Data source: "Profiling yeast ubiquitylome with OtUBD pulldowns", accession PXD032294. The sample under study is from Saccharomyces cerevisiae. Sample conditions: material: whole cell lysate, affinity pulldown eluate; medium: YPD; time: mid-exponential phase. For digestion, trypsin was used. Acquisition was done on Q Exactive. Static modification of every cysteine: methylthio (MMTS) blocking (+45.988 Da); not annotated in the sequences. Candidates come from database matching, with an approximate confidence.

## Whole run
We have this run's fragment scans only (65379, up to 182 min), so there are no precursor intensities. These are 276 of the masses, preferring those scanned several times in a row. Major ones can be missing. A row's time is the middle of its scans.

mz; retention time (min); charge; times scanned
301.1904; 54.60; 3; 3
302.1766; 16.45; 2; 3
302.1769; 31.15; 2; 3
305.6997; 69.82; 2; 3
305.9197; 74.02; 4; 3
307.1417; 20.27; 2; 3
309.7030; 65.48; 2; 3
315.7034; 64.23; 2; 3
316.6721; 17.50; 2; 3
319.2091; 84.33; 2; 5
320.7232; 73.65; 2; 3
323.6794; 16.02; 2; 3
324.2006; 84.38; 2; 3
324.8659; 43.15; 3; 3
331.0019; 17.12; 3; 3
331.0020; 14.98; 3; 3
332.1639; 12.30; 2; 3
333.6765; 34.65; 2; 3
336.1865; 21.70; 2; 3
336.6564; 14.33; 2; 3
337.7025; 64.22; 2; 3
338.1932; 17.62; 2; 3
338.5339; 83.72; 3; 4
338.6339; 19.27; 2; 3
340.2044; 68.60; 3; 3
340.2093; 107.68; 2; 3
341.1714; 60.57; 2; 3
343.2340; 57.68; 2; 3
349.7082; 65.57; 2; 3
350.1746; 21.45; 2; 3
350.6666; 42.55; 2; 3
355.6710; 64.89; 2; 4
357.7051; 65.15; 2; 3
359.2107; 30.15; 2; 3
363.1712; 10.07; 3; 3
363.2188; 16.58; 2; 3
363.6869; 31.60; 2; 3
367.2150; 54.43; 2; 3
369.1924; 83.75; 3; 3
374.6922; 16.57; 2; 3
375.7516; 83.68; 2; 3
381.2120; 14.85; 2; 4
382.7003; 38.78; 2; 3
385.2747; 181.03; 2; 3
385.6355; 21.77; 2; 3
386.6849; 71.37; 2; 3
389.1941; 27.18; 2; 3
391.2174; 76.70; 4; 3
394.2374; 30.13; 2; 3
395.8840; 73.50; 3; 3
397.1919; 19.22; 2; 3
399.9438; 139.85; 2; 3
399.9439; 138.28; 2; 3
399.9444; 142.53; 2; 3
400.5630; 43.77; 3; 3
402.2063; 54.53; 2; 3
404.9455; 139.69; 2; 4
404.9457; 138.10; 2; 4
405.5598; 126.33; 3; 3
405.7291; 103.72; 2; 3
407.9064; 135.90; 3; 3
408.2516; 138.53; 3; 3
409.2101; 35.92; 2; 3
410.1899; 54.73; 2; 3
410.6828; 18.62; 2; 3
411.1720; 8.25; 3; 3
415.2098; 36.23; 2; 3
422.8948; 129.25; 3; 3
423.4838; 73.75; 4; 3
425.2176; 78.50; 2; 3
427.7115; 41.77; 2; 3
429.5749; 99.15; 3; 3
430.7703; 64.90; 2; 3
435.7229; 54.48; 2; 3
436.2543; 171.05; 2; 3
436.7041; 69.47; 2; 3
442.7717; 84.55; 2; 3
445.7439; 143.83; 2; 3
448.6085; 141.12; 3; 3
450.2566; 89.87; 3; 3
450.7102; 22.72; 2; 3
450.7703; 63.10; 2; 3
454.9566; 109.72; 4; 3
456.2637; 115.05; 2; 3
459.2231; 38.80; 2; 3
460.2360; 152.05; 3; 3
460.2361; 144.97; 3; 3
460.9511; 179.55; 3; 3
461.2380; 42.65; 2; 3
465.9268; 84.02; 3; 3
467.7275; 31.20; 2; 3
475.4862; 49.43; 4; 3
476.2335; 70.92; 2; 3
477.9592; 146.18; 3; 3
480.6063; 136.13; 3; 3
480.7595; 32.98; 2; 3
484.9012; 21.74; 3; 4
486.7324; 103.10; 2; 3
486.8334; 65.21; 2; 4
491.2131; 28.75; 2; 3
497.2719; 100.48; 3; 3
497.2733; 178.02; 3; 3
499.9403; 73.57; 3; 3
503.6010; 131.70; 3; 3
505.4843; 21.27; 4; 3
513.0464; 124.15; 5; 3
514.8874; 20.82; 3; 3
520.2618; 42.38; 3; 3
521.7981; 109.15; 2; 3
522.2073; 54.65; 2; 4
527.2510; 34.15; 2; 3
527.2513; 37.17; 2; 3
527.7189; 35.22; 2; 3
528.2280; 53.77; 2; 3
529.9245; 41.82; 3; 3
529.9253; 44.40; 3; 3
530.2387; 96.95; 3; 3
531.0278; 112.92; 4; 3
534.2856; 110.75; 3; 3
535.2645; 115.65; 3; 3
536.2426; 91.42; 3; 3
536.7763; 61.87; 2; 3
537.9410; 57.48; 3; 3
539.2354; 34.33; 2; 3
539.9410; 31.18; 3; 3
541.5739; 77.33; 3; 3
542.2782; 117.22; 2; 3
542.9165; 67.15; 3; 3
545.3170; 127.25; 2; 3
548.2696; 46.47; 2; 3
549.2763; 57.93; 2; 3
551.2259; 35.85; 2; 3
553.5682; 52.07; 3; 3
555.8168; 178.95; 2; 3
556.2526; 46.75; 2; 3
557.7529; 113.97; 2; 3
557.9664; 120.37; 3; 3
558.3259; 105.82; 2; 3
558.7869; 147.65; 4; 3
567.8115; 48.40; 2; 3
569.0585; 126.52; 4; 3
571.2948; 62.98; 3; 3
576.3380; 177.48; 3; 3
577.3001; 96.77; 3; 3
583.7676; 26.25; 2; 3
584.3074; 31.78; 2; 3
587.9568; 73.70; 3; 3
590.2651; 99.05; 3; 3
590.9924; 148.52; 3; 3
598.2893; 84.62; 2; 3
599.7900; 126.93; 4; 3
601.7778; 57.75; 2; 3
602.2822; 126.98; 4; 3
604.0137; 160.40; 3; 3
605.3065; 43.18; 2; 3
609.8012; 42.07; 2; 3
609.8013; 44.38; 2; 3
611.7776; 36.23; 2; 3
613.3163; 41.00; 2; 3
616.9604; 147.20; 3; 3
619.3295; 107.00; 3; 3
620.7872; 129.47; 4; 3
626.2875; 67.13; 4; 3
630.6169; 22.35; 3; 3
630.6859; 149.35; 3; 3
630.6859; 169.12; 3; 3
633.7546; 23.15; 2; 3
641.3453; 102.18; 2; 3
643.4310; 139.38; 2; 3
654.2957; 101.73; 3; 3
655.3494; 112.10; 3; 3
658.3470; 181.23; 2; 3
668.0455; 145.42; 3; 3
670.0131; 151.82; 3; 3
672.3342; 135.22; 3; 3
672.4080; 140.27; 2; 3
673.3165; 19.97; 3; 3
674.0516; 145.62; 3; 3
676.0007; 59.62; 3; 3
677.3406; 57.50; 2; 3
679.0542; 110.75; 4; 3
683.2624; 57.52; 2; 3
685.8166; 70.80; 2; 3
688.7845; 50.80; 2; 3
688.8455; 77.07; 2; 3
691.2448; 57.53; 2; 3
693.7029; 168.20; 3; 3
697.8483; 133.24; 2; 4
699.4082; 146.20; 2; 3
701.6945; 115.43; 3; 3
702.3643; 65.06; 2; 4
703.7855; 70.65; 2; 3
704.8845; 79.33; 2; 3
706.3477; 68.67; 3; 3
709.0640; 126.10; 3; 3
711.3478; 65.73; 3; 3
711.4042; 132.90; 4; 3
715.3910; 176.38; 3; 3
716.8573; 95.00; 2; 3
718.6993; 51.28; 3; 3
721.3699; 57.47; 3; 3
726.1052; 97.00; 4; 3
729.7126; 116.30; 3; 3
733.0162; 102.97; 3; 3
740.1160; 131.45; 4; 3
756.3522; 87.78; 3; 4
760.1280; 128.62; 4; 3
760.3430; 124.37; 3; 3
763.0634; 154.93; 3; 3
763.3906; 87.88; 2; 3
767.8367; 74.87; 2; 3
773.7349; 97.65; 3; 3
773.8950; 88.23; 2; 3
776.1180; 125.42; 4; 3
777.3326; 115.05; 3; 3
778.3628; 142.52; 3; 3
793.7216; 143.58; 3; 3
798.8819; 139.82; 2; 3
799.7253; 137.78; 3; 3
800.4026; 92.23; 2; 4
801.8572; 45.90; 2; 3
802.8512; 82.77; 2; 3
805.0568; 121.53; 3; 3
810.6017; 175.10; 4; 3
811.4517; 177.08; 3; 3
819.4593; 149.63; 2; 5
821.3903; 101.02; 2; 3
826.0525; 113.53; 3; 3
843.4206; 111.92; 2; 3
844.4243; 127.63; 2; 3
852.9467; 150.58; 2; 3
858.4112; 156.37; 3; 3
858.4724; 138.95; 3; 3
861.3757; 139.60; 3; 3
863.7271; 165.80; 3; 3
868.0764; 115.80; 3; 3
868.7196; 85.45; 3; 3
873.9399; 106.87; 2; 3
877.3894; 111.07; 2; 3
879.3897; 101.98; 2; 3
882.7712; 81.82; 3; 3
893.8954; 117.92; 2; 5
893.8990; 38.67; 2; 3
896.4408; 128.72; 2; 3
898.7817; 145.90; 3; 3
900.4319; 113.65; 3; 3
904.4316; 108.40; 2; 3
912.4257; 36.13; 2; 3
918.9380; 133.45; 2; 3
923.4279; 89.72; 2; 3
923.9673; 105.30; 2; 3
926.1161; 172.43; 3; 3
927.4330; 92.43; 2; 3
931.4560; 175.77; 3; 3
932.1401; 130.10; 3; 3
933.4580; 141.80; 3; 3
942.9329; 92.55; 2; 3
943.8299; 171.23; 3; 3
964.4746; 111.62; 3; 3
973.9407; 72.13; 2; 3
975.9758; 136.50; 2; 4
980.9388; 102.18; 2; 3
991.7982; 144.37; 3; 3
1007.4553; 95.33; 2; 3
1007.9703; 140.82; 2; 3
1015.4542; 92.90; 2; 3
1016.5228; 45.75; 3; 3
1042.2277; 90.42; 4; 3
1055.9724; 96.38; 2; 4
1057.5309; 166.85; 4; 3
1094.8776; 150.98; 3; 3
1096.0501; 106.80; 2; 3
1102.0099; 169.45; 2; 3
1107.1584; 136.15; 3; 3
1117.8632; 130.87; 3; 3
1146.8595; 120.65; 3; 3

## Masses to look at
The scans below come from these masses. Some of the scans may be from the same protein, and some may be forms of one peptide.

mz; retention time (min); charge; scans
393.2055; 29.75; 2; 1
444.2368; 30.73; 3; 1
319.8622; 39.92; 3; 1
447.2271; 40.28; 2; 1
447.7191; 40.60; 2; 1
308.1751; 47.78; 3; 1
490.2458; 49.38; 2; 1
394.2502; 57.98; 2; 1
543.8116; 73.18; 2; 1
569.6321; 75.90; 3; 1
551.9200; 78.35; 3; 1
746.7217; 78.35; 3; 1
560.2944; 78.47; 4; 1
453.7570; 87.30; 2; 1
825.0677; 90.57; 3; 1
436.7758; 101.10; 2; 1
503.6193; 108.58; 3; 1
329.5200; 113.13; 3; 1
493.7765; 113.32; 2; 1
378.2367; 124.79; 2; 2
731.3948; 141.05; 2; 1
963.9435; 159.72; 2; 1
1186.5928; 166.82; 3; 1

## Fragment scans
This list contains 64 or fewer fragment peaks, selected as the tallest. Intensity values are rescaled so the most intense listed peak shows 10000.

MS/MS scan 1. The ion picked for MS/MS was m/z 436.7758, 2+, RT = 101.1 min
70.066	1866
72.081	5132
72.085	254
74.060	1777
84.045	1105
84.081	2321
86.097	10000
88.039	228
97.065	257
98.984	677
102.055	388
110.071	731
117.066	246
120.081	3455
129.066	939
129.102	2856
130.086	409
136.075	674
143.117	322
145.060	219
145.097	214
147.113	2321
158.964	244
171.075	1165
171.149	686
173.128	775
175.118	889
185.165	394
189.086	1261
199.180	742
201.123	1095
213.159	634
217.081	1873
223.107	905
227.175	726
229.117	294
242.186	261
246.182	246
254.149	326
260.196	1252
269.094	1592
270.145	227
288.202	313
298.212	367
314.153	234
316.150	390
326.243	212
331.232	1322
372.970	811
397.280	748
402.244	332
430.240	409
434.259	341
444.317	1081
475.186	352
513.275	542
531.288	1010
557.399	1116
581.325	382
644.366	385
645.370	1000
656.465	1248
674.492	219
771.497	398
Fragment annotation: 147.113 y1, 260.196 y2, 331.232 y3, 444.317 y4, 557.399 y5, 656.465 y6, 771.497 y7, 217.081 b2, 316.150 b3, 129.102 y1-H2O, 130.086 y1-NH3, 242.186 y2-H2O, 74.060 a1, 189.086 a2, 185.165 internal-VL-CO, 199.180 internal-LL-CO, 213.159 internal-VL, 227.175 internal-LL, 298.212 internal-LLA, 326.243 internal-VLL, 397.280 internal-VLLA, 72.081 imm V, 84.081 imm K-NH3, 86.097 imm L/I, 88.039 imm D
Assignment: TDVLLAIK
Chance of being right: 99%
Could also be: none
From: Activator of C kinase protein 1 (ACK1, Q07622)

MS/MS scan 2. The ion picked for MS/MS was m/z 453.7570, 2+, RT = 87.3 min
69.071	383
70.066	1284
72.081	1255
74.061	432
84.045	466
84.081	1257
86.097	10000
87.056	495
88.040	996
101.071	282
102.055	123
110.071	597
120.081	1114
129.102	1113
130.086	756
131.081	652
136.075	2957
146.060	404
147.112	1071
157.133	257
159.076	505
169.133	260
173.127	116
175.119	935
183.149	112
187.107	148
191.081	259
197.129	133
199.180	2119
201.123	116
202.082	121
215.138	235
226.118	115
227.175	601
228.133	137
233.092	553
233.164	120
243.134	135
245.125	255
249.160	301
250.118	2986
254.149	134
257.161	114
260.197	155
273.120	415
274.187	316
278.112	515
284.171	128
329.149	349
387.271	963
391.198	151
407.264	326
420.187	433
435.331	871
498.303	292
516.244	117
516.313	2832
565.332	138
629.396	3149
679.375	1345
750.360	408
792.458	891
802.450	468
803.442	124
Fragment annotation: 175.119 y1, 274.187 y2, 387.271 y3, 516.313 y4, 629.396 y5, 792.458 y6, 278.112 b2, 391.198 b3, 257.161 y2-NH3, 498.303 y4-H2O, 87.056 a1, 250.118 a2, 215.138 internal-IE-CO, 243.134 internal-IE, 72.081 imm V, 84.045 imm E-H2O, 86.097 imm L/I, 102.055 imm E, 136.075 imm Y
Assignment: NYIELVR
Chance of being right: 99%
Could also be: none
From: Bud site selection protein RAX1 (RAX1, Q08760)

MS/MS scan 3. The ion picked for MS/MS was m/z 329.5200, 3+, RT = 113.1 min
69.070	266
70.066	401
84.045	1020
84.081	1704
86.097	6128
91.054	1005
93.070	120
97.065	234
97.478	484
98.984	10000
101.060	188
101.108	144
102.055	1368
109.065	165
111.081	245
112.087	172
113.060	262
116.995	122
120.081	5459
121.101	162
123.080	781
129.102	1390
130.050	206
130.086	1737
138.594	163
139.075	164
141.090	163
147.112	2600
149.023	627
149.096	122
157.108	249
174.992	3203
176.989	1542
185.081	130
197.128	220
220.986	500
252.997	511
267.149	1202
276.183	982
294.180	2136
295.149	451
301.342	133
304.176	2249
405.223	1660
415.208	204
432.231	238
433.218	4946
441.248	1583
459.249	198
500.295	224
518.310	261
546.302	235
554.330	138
Fragment annotation: 147.112 y1, 294.180 y2, 441.248 y3, 554.330 y4, 304.176 b2, 433.218 b3, 546.302 b4, 129.102 y1-H2O, 130.086 y1-NH3, 415.208 b3-H2O, 276.183 a2, 405.223 a3, 518.310 a4, 84.045 imm E-H2O, 84.081 imm K-NH3, 86.097 imm L/I, 101.108 imm K, 102.055 imm E, 112.087 imm R-NH3, 120.081 imm F
Assignment: RFEIFFK
Chance of being right: 99%
Could also be: none
From: Fatty acid synthase subunit beta (FAS1, P07149)

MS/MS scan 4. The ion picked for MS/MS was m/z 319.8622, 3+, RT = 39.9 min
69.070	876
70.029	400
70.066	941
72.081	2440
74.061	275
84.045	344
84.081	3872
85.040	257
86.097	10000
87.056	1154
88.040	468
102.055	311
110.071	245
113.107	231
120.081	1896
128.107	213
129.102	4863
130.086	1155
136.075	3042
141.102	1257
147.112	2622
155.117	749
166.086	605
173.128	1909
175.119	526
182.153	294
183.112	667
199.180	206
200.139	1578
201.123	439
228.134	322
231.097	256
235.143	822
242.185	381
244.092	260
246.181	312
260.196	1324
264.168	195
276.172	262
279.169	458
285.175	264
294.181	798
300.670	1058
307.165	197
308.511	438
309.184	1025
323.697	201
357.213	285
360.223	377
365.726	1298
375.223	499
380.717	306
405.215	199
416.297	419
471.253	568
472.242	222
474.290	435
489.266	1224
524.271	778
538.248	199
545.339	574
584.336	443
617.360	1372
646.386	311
Fragment annotation: 147.112 y1, 74.061 y1^2+, 246.181 y2, 360.223 y3, 489.266 y4, 617.360 y5, 309.184 y5^2+, 365.726 y6^2+, 228.134 b2, 129.102 y1-H2O, 130.086 y1-NH3, 471.253 y4-H2O, 472.242 y4-NH3, 300.670 y5-NH3^2+, 357.213 y6-NH3^2+, 87.056 a1, 200.139 a2, 242.185 internal-IK, 244.092 internal-EN, 72.081 imm V, 84.045 imm E-H2O, 84.081 imm K-NH3, 86.097 imm L/I, 102.055 imm E
Assignment: NIIKENVK
Chance of being right: 99%
Could also be: none
From: Fatty acid synthase subunit beta (FAS1, P07149)

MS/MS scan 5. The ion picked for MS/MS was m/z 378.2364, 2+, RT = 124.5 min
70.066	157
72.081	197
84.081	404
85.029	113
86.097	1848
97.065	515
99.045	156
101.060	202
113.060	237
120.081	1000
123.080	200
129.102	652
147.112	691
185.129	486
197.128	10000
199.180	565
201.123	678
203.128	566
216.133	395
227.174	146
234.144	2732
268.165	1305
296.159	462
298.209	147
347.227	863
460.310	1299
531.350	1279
Fragment annotation: -
Assignment: no confident match

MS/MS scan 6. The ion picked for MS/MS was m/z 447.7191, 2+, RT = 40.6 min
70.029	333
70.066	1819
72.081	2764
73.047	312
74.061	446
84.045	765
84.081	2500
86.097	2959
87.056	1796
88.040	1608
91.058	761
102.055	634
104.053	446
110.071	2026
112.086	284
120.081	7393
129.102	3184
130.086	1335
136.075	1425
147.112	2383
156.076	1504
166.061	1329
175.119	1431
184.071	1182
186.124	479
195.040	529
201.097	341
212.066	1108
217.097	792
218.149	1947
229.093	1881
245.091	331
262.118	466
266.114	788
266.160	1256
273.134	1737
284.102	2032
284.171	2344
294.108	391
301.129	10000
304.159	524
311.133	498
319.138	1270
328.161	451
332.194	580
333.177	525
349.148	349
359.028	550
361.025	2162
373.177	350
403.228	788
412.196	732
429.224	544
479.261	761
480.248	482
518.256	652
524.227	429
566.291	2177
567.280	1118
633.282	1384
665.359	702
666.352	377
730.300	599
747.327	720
Fragment annotation: 147.112 y1, 218.149 y2, 333.177 y3, 480.248 y4, 567.280 y5, 666.352 y6, 229.093 b2, 328.161 b3, 129.102 y1-H2O, 130.086 y1-NH3, 212.066 b2-NH3, 311.133 b3-NH3, 87.056 a1, 201.097 a2, 72.081 imm V, 84.081 imm K-NH3, 120.081 imm F
Assignment: NNVSFN[Deamidated]AK
Chance of being right: 90%
Could also be: none
From: Fatty acid synthase subunit beta (FAS1, P07149)

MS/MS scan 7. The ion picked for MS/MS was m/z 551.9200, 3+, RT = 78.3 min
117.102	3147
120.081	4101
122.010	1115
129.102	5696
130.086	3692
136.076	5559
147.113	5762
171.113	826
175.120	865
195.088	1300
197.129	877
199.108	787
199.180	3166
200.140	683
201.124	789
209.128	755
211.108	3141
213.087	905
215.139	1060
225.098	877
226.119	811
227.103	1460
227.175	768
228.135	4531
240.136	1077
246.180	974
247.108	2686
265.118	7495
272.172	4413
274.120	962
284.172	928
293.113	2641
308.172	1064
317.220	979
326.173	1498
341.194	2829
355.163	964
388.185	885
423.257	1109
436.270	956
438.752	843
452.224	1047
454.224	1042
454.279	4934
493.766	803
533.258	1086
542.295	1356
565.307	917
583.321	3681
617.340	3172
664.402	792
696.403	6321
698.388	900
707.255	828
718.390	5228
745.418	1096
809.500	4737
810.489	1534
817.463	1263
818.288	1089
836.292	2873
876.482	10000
Fragment annotation: 147.113 y1, 284.172 y2, 341.194 y3, 454.279 y4, 617.340 y5, 718.390 y6, 817.463 y7, 199.108 b2, 707.255 b7, 836.292 b8, 129.102 y1-H2O, 130.086 y1-NH3, 436.270 y4-H2O, 818.288 b8-H2O, 171.113 a2, 308.172 internal-IGH, 136.076 imm Y
Assignment: TPNSGTCEVTYIGHK picked at isotope +1
Chance of being right: 99%
Could also be: none
From: General transcriptional corepressor TUP1 (TUP1, P16649)

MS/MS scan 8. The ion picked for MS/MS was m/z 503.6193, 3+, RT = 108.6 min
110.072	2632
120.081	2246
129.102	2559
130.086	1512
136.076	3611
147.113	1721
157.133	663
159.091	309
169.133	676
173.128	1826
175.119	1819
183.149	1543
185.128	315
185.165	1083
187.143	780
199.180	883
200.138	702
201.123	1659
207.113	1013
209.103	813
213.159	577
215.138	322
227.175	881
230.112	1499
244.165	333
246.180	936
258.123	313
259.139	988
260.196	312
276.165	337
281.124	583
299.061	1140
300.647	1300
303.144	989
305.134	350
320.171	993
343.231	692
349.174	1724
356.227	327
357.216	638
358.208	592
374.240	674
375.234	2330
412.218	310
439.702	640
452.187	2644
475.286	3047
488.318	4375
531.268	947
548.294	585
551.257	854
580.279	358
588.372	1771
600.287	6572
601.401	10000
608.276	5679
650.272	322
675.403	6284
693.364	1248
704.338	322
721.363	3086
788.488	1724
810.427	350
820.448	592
Fragment annotation: 147.113 y1, 246.180 y2, 374.240 y3, 475.286 y4, 588.372 y5, 675.403 y6, 788.488 y7, 209.103 b2, 452.187 b4, 551.257 b5, 608.276 b6, 721.363 b7, 129.102 y1-H2O, 130.086 y1-NH3, 356.227 y3-H2O, 357.216 y3-NH3, 305.134 b3-H2O, 704.338 b7-NH3, 580.279 a6, 693.364 a7, 110.072 imm H
Assignment: HANEVGLLSITQVK
Chance of being right: 99%
Could also be: none
From: MICOS complex subunit MIC60 (MIC60, P36112)

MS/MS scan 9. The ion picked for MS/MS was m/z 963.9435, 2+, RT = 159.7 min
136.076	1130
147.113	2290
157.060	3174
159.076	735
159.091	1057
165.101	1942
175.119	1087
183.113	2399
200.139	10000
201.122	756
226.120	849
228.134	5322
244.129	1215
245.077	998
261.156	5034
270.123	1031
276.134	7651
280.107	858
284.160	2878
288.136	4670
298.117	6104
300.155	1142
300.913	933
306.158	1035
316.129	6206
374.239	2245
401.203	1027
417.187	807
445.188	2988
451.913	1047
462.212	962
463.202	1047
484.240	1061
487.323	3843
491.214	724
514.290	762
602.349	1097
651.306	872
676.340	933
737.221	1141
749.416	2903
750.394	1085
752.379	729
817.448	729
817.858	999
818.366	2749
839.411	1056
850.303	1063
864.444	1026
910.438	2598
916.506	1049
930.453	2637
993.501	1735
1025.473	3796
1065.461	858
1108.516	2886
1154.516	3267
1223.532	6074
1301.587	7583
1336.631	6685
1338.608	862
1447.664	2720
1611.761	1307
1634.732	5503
Fragment annotation: 147.113 y1, 261.156 y2, 374.239 y3, 487.323 y4, 602.349 y5, 749.416 y6, 864.444 y7, 993.501 y8, 1108.516 y9, 1223.532 y10, 1336.631 y11, 1611.761 y13, 316.129 b2, 463.202 b3, 244.129 y2-NH3, 1447.664 y12-NH3, 298.117 b2-H2O, 445.188 b3-H2O, 288.136 a2, 200.139 internal-LN-CO, 228.134 internal-LN, 245.077 internal-DE, 276.134 internal-FQ, 462.212 internal-WFQ, 491.214 internal-DFDL, 159.091 imm W
Assignment: EWFQLDDEDFDLLNK
Chance of being right: 99%
Could also be: none
From: Fatty acid synthase subunit beta (FAS1, P07149)

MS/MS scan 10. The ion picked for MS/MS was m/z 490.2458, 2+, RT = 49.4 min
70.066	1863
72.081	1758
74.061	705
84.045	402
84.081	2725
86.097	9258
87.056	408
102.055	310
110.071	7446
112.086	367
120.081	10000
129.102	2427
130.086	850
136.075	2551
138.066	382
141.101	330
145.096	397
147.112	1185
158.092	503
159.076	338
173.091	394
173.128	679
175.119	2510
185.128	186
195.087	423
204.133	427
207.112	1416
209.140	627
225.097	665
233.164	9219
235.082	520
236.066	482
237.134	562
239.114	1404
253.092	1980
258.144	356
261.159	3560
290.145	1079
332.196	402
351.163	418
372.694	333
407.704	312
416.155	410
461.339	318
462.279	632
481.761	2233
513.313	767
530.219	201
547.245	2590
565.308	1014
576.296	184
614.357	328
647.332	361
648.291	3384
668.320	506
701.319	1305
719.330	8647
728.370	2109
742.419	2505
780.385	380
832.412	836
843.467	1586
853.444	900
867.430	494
Fragment annotation: 175.119 y1, 290.145 y2, 547.245 y5, 648.291 y6, 719.330 y7, 832.412 y8, 261.159 b2, 332.196 b3, 158.092 y1-NH3, 530.219 y5-NH3, 701.319 y7-H2O, 351.163 y7-H2O^2+, 407.704 y8-H2O^2+, 233.164 a2, 145.096 internal-AT-CO, 159.076 internal-TG, 173.091 internal-AT, 185.128 internal-LA, 74.061 imm T, 84.045 imm E-H2O, 86.097 imm L/I, 102.055 imm E, 112.086 imm R-NH3, 120.081 imm F
Assignment: FLATGAEDR
Chance of being right: 99%
Could also be: none
From: General transcriptional corepressor TUP1 (TUP1, P16649)

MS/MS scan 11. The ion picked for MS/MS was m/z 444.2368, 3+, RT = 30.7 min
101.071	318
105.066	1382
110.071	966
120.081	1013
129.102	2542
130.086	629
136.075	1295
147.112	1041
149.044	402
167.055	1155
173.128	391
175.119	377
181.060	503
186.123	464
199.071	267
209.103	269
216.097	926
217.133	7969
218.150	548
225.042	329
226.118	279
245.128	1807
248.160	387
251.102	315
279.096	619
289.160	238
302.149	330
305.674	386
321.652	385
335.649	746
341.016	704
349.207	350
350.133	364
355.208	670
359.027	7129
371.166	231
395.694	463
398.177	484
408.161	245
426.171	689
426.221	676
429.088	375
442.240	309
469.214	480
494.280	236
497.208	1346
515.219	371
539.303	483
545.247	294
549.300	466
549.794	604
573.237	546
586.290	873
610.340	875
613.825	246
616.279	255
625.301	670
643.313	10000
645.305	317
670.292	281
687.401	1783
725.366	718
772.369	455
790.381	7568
Fragment annotation: 147.112 y1, 248.160 y2, 349.207 y3, 687.401 y6, 494.280 y9^2+, 216.097 b2, 129.102 y1-H2O, 130.086 y1-NH3, 549.300 y10-H2O^2+, 549.794 y10-NH3^2+, 613.825 y11-NH3^2+, 199.071 b2-NH3, 101.071 imm Q
Assignment: SQQDGKPQITTK
Chance of being right: 90%
Could also be: none
From: Bud site selection protein RAX1 (RAX1, Q08760)
Apparently also in the isolation window: YDALHNR (2+, m/z 444.72): 175.119 y1, 279.096 b2, 289.160 y2, 350.133 b3, 426.221 y3, 539.303 y4, 610.340 y5, 725.366 y6

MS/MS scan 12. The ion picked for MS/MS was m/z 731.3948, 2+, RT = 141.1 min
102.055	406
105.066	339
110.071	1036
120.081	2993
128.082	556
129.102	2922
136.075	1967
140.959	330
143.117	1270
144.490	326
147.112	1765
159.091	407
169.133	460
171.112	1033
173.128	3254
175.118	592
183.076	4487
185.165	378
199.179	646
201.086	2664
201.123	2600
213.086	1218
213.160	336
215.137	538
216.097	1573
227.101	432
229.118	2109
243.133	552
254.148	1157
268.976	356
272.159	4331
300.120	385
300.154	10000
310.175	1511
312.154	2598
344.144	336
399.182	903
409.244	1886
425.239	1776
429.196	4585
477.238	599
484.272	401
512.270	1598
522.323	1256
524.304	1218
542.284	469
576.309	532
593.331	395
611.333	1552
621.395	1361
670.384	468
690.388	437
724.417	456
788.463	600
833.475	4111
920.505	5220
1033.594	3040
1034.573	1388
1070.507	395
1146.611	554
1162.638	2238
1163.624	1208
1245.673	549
Fragment annotation: 147.112 y1, 310.175 y2, 409.244 y3, 522.323 y4, 621.395 y5, 833.475 y7, 920.505 y8, 1033.594 y9, 1162.638 y10, 201.086 b2, 300.154 b3, 429.196 b4, 542.284 b5, 129.102 y1-H2O, 183.076 b2-H2O, 102.055 a1, 272.159 a3, 143.117 internal-AV-CO, 171.112 internal-AV, 173.128 internal-IS-CO, 185.165 internal-VL-CO, 201.123 internal-IS, 213.086 internal-PD, 213.160 internal-VL, 215.137 internal-EI-CO, 229.118 internal-VE, 243.133 internal-EI, 300.120 internal-SPD, 312.154 internal-PDV, 425.239 internal-PDVL, 524.304 internal-PDVLV, 136.075 imm Y
Assignment: [Acetyl]-SAVEISPDVLVYK
Chance of being right: 99%
Could also be: none
From: Vesicle-associated membrane protein-associated protein SCS2 (SCS2, P40075)

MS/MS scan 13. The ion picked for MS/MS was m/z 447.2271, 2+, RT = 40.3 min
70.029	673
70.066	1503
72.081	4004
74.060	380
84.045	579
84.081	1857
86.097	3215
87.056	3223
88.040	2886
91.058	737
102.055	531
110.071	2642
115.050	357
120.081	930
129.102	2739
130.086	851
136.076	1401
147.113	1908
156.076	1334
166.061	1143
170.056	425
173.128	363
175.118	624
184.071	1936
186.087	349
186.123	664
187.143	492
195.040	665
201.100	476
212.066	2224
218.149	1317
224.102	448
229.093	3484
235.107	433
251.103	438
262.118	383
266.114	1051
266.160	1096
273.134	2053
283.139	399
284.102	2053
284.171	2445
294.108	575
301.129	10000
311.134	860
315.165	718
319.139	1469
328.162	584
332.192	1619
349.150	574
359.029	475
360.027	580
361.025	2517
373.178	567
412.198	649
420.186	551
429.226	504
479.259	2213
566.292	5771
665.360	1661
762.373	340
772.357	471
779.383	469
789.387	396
Compared with scan 6, this peptide measures about 0.98 Da lighter. Recurring here: that scan's b2, b3, y1 and y2. Moved by the same mass: that scan's y3 to 332.192, y4 to 479.259, y5 to 566.292, y6 to 665.360.
Fragment annotation: 147.113 y1, 218.149 y2, 332.192 y3, 479.259 y4, 566.292 y5, 665.360 y6, 229.093 b2, 328.162 b3, 129.102 y1-H2O, 130.086 y1-NH3, 315.165 y3-NH3, 762.373 y7-NH3, 212.066 b2-NH3, 311.134 b3-NH3, 87.056 a1, 201.100 a2, 349.150 internal-SFN, 420.186 internal-SFNA, 72.081 imm V, 84.081 imm K-NH3, 120.081 imm F
Assignment: NNVSFNAK
Chance of being right: 99%
Could also be: none
From: Fatty acid synthase subunit beta (FAS1, P07149)

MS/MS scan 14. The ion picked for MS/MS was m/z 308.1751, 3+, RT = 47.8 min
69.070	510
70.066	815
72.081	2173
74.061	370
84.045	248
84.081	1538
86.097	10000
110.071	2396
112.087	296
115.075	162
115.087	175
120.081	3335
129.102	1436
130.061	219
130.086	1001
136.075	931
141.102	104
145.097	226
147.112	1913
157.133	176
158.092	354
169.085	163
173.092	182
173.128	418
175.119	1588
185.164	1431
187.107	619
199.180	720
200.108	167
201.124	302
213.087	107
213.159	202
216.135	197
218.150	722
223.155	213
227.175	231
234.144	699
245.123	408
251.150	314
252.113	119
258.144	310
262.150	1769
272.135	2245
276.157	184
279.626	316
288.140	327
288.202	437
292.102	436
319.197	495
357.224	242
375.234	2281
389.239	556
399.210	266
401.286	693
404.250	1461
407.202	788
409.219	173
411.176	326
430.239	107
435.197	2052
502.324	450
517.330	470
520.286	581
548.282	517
Fragment annotation: 175.119 y1, 262.150 y2, 375.234 y3, 272.135 b2, 435.197 b3, 548.282 b4, 158.092 y1-NH3, 245.123 y2-NH3, 357.224 y3-H2O, 407.202 a3, 520.286 a4, 173.128 internal-IS-CO, 199.180 internal-II-CO, 201.124 internal-IS, 227.175 internal-II, 86.097 imm L/I, 112.087 imm R-NH3, 136.075 imm Y
Assignment: RDYIISR
Chance of being right: 99%
Could also be: none
From: Fatty acid synthase subunit beta (FAS1, P07149)

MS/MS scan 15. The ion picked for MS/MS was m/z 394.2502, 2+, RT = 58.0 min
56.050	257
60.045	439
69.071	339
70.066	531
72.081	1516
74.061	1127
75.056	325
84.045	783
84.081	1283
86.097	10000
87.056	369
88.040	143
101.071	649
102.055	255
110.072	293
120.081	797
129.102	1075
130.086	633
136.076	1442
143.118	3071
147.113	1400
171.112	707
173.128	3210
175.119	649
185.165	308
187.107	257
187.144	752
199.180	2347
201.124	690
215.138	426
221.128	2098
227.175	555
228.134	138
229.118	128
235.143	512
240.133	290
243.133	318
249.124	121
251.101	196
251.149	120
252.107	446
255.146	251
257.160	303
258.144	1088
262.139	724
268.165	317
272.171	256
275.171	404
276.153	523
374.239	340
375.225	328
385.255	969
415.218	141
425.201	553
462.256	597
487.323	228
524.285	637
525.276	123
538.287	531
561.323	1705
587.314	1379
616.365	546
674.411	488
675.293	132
Fragment annotation: 147.113 y1, 276.153 y2, 375.225 y3, 462.256 y4, 561.323 y5, 674.411 y6, 227.175 b2, 129.102 y1-H2O, 130.086 y1-NH3, 258.144 y2-H2O, 199.180 a2, 415.218 internal-VSVE, 60.045 imm S, 72.081 imm V, 84.045 imm E-H2O, 84.081 imm K-NH3, 86.097 imm L/I, 102.055 imm E
Assignment: IIVSVEK
Chance of being right: 99%
Could also be: none
From: Serine/threonine-protein kinase BUR1 (SGV1, P23293)

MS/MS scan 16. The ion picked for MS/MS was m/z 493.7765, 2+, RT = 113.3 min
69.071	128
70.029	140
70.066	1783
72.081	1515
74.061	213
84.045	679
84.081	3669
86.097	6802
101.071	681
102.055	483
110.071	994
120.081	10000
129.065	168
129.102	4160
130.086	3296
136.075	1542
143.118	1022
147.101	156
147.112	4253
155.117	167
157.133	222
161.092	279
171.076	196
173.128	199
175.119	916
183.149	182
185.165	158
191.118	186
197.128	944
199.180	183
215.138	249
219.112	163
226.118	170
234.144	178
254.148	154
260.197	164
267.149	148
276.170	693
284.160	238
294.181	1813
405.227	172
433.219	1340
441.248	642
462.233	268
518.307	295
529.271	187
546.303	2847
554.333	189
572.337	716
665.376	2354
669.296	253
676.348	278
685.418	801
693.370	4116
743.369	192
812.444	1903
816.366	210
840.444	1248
The same neutral mass as scan 3, in a different charge state and at about the same time. Shared peaks include scan 3's b3, b4, y1, y2, y3 and y4.
Fragment annotation: 147.112 y1, 294.181 y2, 441.248 y3, 554.333 y4, 433.219 b3, 546.303 b4, 693.370 b5, 840.444 b6, 129.102 y1-H2O, 130.086 y1-NH3, 276.170 y2-H2O, 529.271 b4-NH3, 676.348 b5-NH3, 405.227 a3, 518.307 a4, 665.376 a5, 812.444 a6, 84.045 imm E-H2O, 84.081 imm K-NH3, 86.097 imm L/I, 102.055 imm E, 120.081 imm F
Assignment: RFEIFFK
Chance of being right: 98%
Could also be: none
From: Fatty acid synthase subunit beta (FAS1, P07149)

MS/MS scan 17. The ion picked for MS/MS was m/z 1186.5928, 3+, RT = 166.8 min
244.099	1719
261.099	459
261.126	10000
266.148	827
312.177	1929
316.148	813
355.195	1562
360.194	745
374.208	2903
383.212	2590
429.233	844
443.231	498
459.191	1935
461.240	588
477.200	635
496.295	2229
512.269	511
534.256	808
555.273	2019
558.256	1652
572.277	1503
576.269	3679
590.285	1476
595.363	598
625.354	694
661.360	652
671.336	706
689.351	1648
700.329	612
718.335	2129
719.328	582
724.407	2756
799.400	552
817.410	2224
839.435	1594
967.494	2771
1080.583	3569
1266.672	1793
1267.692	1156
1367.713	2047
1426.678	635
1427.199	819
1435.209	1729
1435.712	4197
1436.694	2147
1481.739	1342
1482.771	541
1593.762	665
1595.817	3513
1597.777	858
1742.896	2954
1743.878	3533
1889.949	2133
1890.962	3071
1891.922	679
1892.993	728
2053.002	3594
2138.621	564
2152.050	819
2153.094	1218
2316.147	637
Fragment annotation: 312.177 y2, 383.212 y3, 496.295 y4, 595.363 y5, 724.407 y6, 839.435 y7, 967.494 y8, 1080.583 y9, 1266.672 y11, 1367.713 y12, 1595.817 y14, 1742.896 y15, 1889.949 y16, 2053.002 y17, 2152.050 y18, 1435.209 y25^2+, 261.126 b2, 374.208 b3, 461.240 b4, 590.285 b5, 689.351 b6, 1426.678 y25-NH3^2+, 443.231 b4-H2O, 572.277 b5-H2O, 625.354 b6-CH4SO, 671.336 b6-H2O, 661.360 a6, 316.148 internal-SEV, 355.195 internal-PSVA, 429.233 internal-ISEV, 477.200 internal-M[Oxidation]ISE, 555.273 internal-PSVAAE, 1435.712 y25^2+ iso1, 1890.962 y16 iso1
Assignment: IM[Oxidation]ISEVPSVAAEYVYFFNNTSVIQDEVLAHR
Chance of being right: 99%
Could also be: none
From: DNA-directed RNA polymerases I and III subunit RPAC1 (RPC40, P07703)

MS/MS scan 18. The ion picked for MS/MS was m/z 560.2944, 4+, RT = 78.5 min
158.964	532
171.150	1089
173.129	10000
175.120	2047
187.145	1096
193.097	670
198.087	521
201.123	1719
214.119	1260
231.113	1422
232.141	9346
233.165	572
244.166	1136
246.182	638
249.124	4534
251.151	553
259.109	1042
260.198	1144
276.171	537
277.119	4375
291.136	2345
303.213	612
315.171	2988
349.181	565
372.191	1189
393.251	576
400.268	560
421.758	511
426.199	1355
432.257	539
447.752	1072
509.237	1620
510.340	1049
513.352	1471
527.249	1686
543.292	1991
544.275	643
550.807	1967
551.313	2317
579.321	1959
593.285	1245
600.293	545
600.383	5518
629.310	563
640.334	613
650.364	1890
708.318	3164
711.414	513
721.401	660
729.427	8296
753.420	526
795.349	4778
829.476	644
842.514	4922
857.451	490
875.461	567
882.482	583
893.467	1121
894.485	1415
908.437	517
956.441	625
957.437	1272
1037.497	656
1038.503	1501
Fragment annotation: 593.285 y6, 708.318 y7, 795.349 y8, 908.437 y9, 600.383 b5, 543.292 b10-NH3^2+
Assignment: KVFKPSQGMVVEISN[Deamidated]GNTSSK
Chance of being right: 65%
Could also be: none
From: Fatty acid synthase subunit beta (FAS1, P07149), if the peptide is right

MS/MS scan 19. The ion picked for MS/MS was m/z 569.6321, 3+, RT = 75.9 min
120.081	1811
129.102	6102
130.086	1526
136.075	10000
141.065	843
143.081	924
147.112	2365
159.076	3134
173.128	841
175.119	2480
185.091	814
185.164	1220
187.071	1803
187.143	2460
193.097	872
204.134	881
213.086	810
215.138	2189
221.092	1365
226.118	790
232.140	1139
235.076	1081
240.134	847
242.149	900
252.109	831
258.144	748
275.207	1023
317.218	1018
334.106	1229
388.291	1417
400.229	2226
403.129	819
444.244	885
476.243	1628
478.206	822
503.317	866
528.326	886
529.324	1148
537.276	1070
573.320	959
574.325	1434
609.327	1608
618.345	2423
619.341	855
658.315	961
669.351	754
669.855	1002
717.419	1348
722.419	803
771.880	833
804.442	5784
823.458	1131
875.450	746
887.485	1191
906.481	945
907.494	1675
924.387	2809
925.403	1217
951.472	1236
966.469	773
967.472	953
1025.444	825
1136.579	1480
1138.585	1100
Fragment annotation: 147.112 y1, 204.134 y2, 317.218 y3, 609.327 y5, 823.458 y7, 143.081 b2, 658.315 b7, 129.102 y1-H2O, 130.086 y1-NH3, 966.469 b10-H2O, 771.880 b15-NH3^2+, 136.075 imm Y, 967.472 b10-H2O iso1
Assignment: AAQKGDSPQTLYELGK picked at isotope +1
Chance of being right: 99%
Could also be: none
From: Activator of C kinase protein 1 (ACK1, Q07622)

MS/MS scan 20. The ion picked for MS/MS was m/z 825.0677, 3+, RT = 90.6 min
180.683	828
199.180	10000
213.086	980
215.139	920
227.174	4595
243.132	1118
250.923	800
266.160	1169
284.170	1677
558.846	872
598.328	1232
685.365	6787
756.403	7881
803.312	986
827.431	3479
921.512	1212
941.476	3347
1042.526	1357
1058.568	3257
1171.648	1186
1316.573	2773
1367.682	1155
Fragment annotation: 284.170 y2, 598.328 y5, 685.365 y6, 756.403 y7, 827.431 y8, 941.476 y9, 1042.526 y10, 1367.682 y13, 227.174 b2, 1316.573 b11, 266.160 y2-H2O, 199.180 a2, 213.086 internal-PD, 215.139 internal-IT, 243.132 internal-IE
Assignment: LIEM[Oxidation]VYDHSPDITNAASSNLHK picked at isotope +2
Chance of being right: 90%
Could also be: none
From: Serine/threonine-protein kinase BUR1 (SGV1, P23293)

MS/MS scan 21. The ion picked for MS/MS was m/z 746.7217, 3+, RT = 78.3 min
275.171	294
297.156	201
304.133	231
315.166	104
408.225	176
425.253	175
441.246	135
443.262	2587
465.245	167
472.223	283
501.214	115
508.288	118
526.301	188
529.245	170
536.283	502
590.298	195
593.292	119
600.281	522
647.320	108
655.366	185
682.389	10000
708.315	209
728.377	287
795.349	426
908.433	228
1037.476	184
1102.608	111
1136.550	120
Fragment annotation: 593.292 y6, 708.315 y7, 795.349 y8, 908.433 y9, 1037.476 y10, 1136.550 y11, 1102.608 b10
Assignment: KVFKPSQGMVVEISN[Deamidated]GNTSSK
Chance of being right: 85%
Could also be: none
From: Fatty acid synthase subunit beta (FAS1, P07149)

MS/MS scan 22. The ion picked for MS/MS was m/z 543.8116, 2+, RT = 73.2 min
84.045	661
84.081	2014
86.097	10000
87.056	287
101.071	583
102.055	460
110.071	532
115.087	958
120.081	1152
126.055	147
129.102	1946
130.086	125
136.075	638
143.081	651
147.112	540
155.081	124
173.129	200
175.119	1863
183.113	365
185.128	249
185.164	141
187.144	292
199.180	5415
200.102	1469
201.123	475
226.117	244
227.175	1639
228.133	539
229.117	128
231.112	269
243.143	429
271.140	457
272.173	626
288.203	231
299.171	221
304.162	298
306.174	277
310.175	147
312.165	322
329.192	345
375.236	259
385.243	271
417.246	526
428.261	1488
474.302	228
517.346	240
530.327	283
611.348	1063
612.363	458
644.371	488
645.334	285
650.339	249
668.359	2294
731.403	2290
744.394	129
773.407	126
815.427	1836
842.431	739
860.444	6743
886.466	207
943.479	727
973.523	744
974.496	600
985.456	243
Fragment annotation: 175.119 y1, 304.162 y2, 417.246 y3, 644.371 y5, 731.403 y6, 860.444 y7, 973.523 y8, 227.175 b2, 842.431 y7-H2O, 199.180 a2, 228.133 internal-VQ, 84.045 imm E-H2O, 86.097 imm L/I, 101.071 imm Q, 102.055 imm E
Assignment: IIESVQIER
Chance of being right: 99%
Could also be: none
From: Bud site selection protein RAX1 (RAX1, Q08760)

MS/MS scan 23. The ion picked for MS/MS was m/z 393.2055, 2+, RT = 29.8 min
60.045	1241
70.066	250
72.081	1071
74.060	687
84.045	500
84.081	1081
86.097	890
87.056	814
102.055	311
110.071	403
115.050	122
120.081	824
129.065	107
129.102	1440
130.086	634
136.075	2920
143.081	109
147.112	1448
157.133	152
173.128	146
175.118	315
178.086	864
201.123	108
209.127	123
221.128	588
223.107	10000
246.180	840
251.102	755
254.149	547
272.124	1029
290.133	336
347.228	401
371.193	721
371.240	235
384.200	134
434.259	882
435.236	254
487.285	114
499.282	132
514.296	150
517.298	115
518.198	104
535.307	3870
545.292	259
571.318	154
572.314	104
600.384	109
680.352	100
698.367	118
Fragment annotation: 147.112 y1, 246.180 y2, 347.228 y3, 434.259 y4, 535.307 y5, 698.367 y6, 251.102 b2, 129.102 y1-H2O, 130.086 y1-NH3, 517.298 y5-H2O, 680.352 y6-H2O, 60.045 a1, 223.107 a2, 384.200 p-H2O^2+, 173.128 internal-TV-CO, 201.123 internal-TV, 272.124 internal-TST-H2O, 290.133 internal-TST, 72.081 imm V, 74.060 imm T, 84.081 imm K-NH3, 136.075 imm Y
Assignment: SYTSTVK
Chance of being right: 99%
Could also be: none
From: Glucan 1,3-beta-glucosidase (BGL2, P15703)

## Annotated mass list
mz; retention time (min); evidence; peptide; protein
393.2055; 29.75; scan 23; SYTSTVK; BGL2
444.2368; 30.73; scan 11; SQQDGKPQITTK; RAX1
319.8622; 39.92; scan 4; NIIKENVK; FAS1
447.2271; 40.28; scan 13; NNVSFNAK; FAS1
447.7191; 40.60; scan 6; NNVSFN[Deamidated]AK; FAS1
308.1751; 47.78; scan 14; RDYIISR; FAS1
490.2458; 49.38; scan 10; FLATGAEDR; TUP1
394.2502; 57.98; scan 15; IIVSVEK; SGV1
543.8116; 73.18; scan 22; IIESVQIER; RAX1
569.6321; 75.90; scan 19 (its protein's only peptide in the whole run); AAQKGDSPQTLYELGK picked at isotope +1; ACK1 (rests on one peptide)
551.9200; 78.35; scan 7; TPNSGTCEVTYIGHK picked at isotope +1; TUP1
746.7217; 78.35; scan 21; KVFKPSQGMVVEISN[Deamidated]GNTSSK; FAS1
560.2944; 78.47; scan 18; KVFKPSQGMVVEISN[Deamidated]GNTSSK (uncertain); FAS1, if the peptide is right
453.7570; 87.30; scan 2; NYIELVR; RAX1
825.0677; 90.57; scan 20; LIEM[Oxidation]VYDHSPDITNAASSNLHK picked at isotope +2; SGV1
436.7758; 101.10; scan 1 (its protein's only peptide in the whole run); TDVLLAIK; ACK1 (rests on one peptide)
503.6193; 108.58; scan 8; HANEVGLLSITQVK; MIC60
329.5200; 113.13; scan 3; RFEIFFK; FAS1
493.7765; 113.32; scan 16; RFEIFFK; FAS1
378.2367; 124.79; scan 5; no label; -
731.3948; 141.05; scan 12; [Acetyl]-SAVEISPDVLVYK; SCS2
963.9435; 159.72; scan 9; EWFQLDDEDFDLLNK; FAS1
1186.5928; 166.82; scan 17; IM[Oxidation]ISEVPSVAAEYVYFFNNTSVIQDEVLAHR; RPC40

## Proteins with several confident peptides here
- Scans 1 and 19: 2 peptides of Activator of C kinase protein 1 (ACK1, Q07622). These scans cover residues 427-434 and 439-454 of its 623 residues.
- Scans 2, 11 and 22: 3 peptides of Bud site selection protein RAX1 (RAX1, Q08760). These scans cover residues 71-77, 167-178 and 213-221 of its 435 residues.
- Scans 3, 4, 6, 9, 13, 14, 16 and 21: 6 peptides of Fatty acid synthase subunit beta (FAS1, P07149). These scans cover residues 446-453, 888-894, 1024-1030, 1172-1192, 1448-1462 and 1995-2002 of its 2051 residues. Scan 18 may belong here too.
- Scans 7 and 10: 2 peptides of General transcriptional corepressor TUP1 (TUP1, P16649). These scans cover residues 457-465 and 616-630 of its 713 residues.
- Scans 15 and 20: 2 peptides of Serine/threonine-protein kinase BUR1 (SGV1, P23293). These scans cover residues 91-97 and 122-143 of its 657 residues.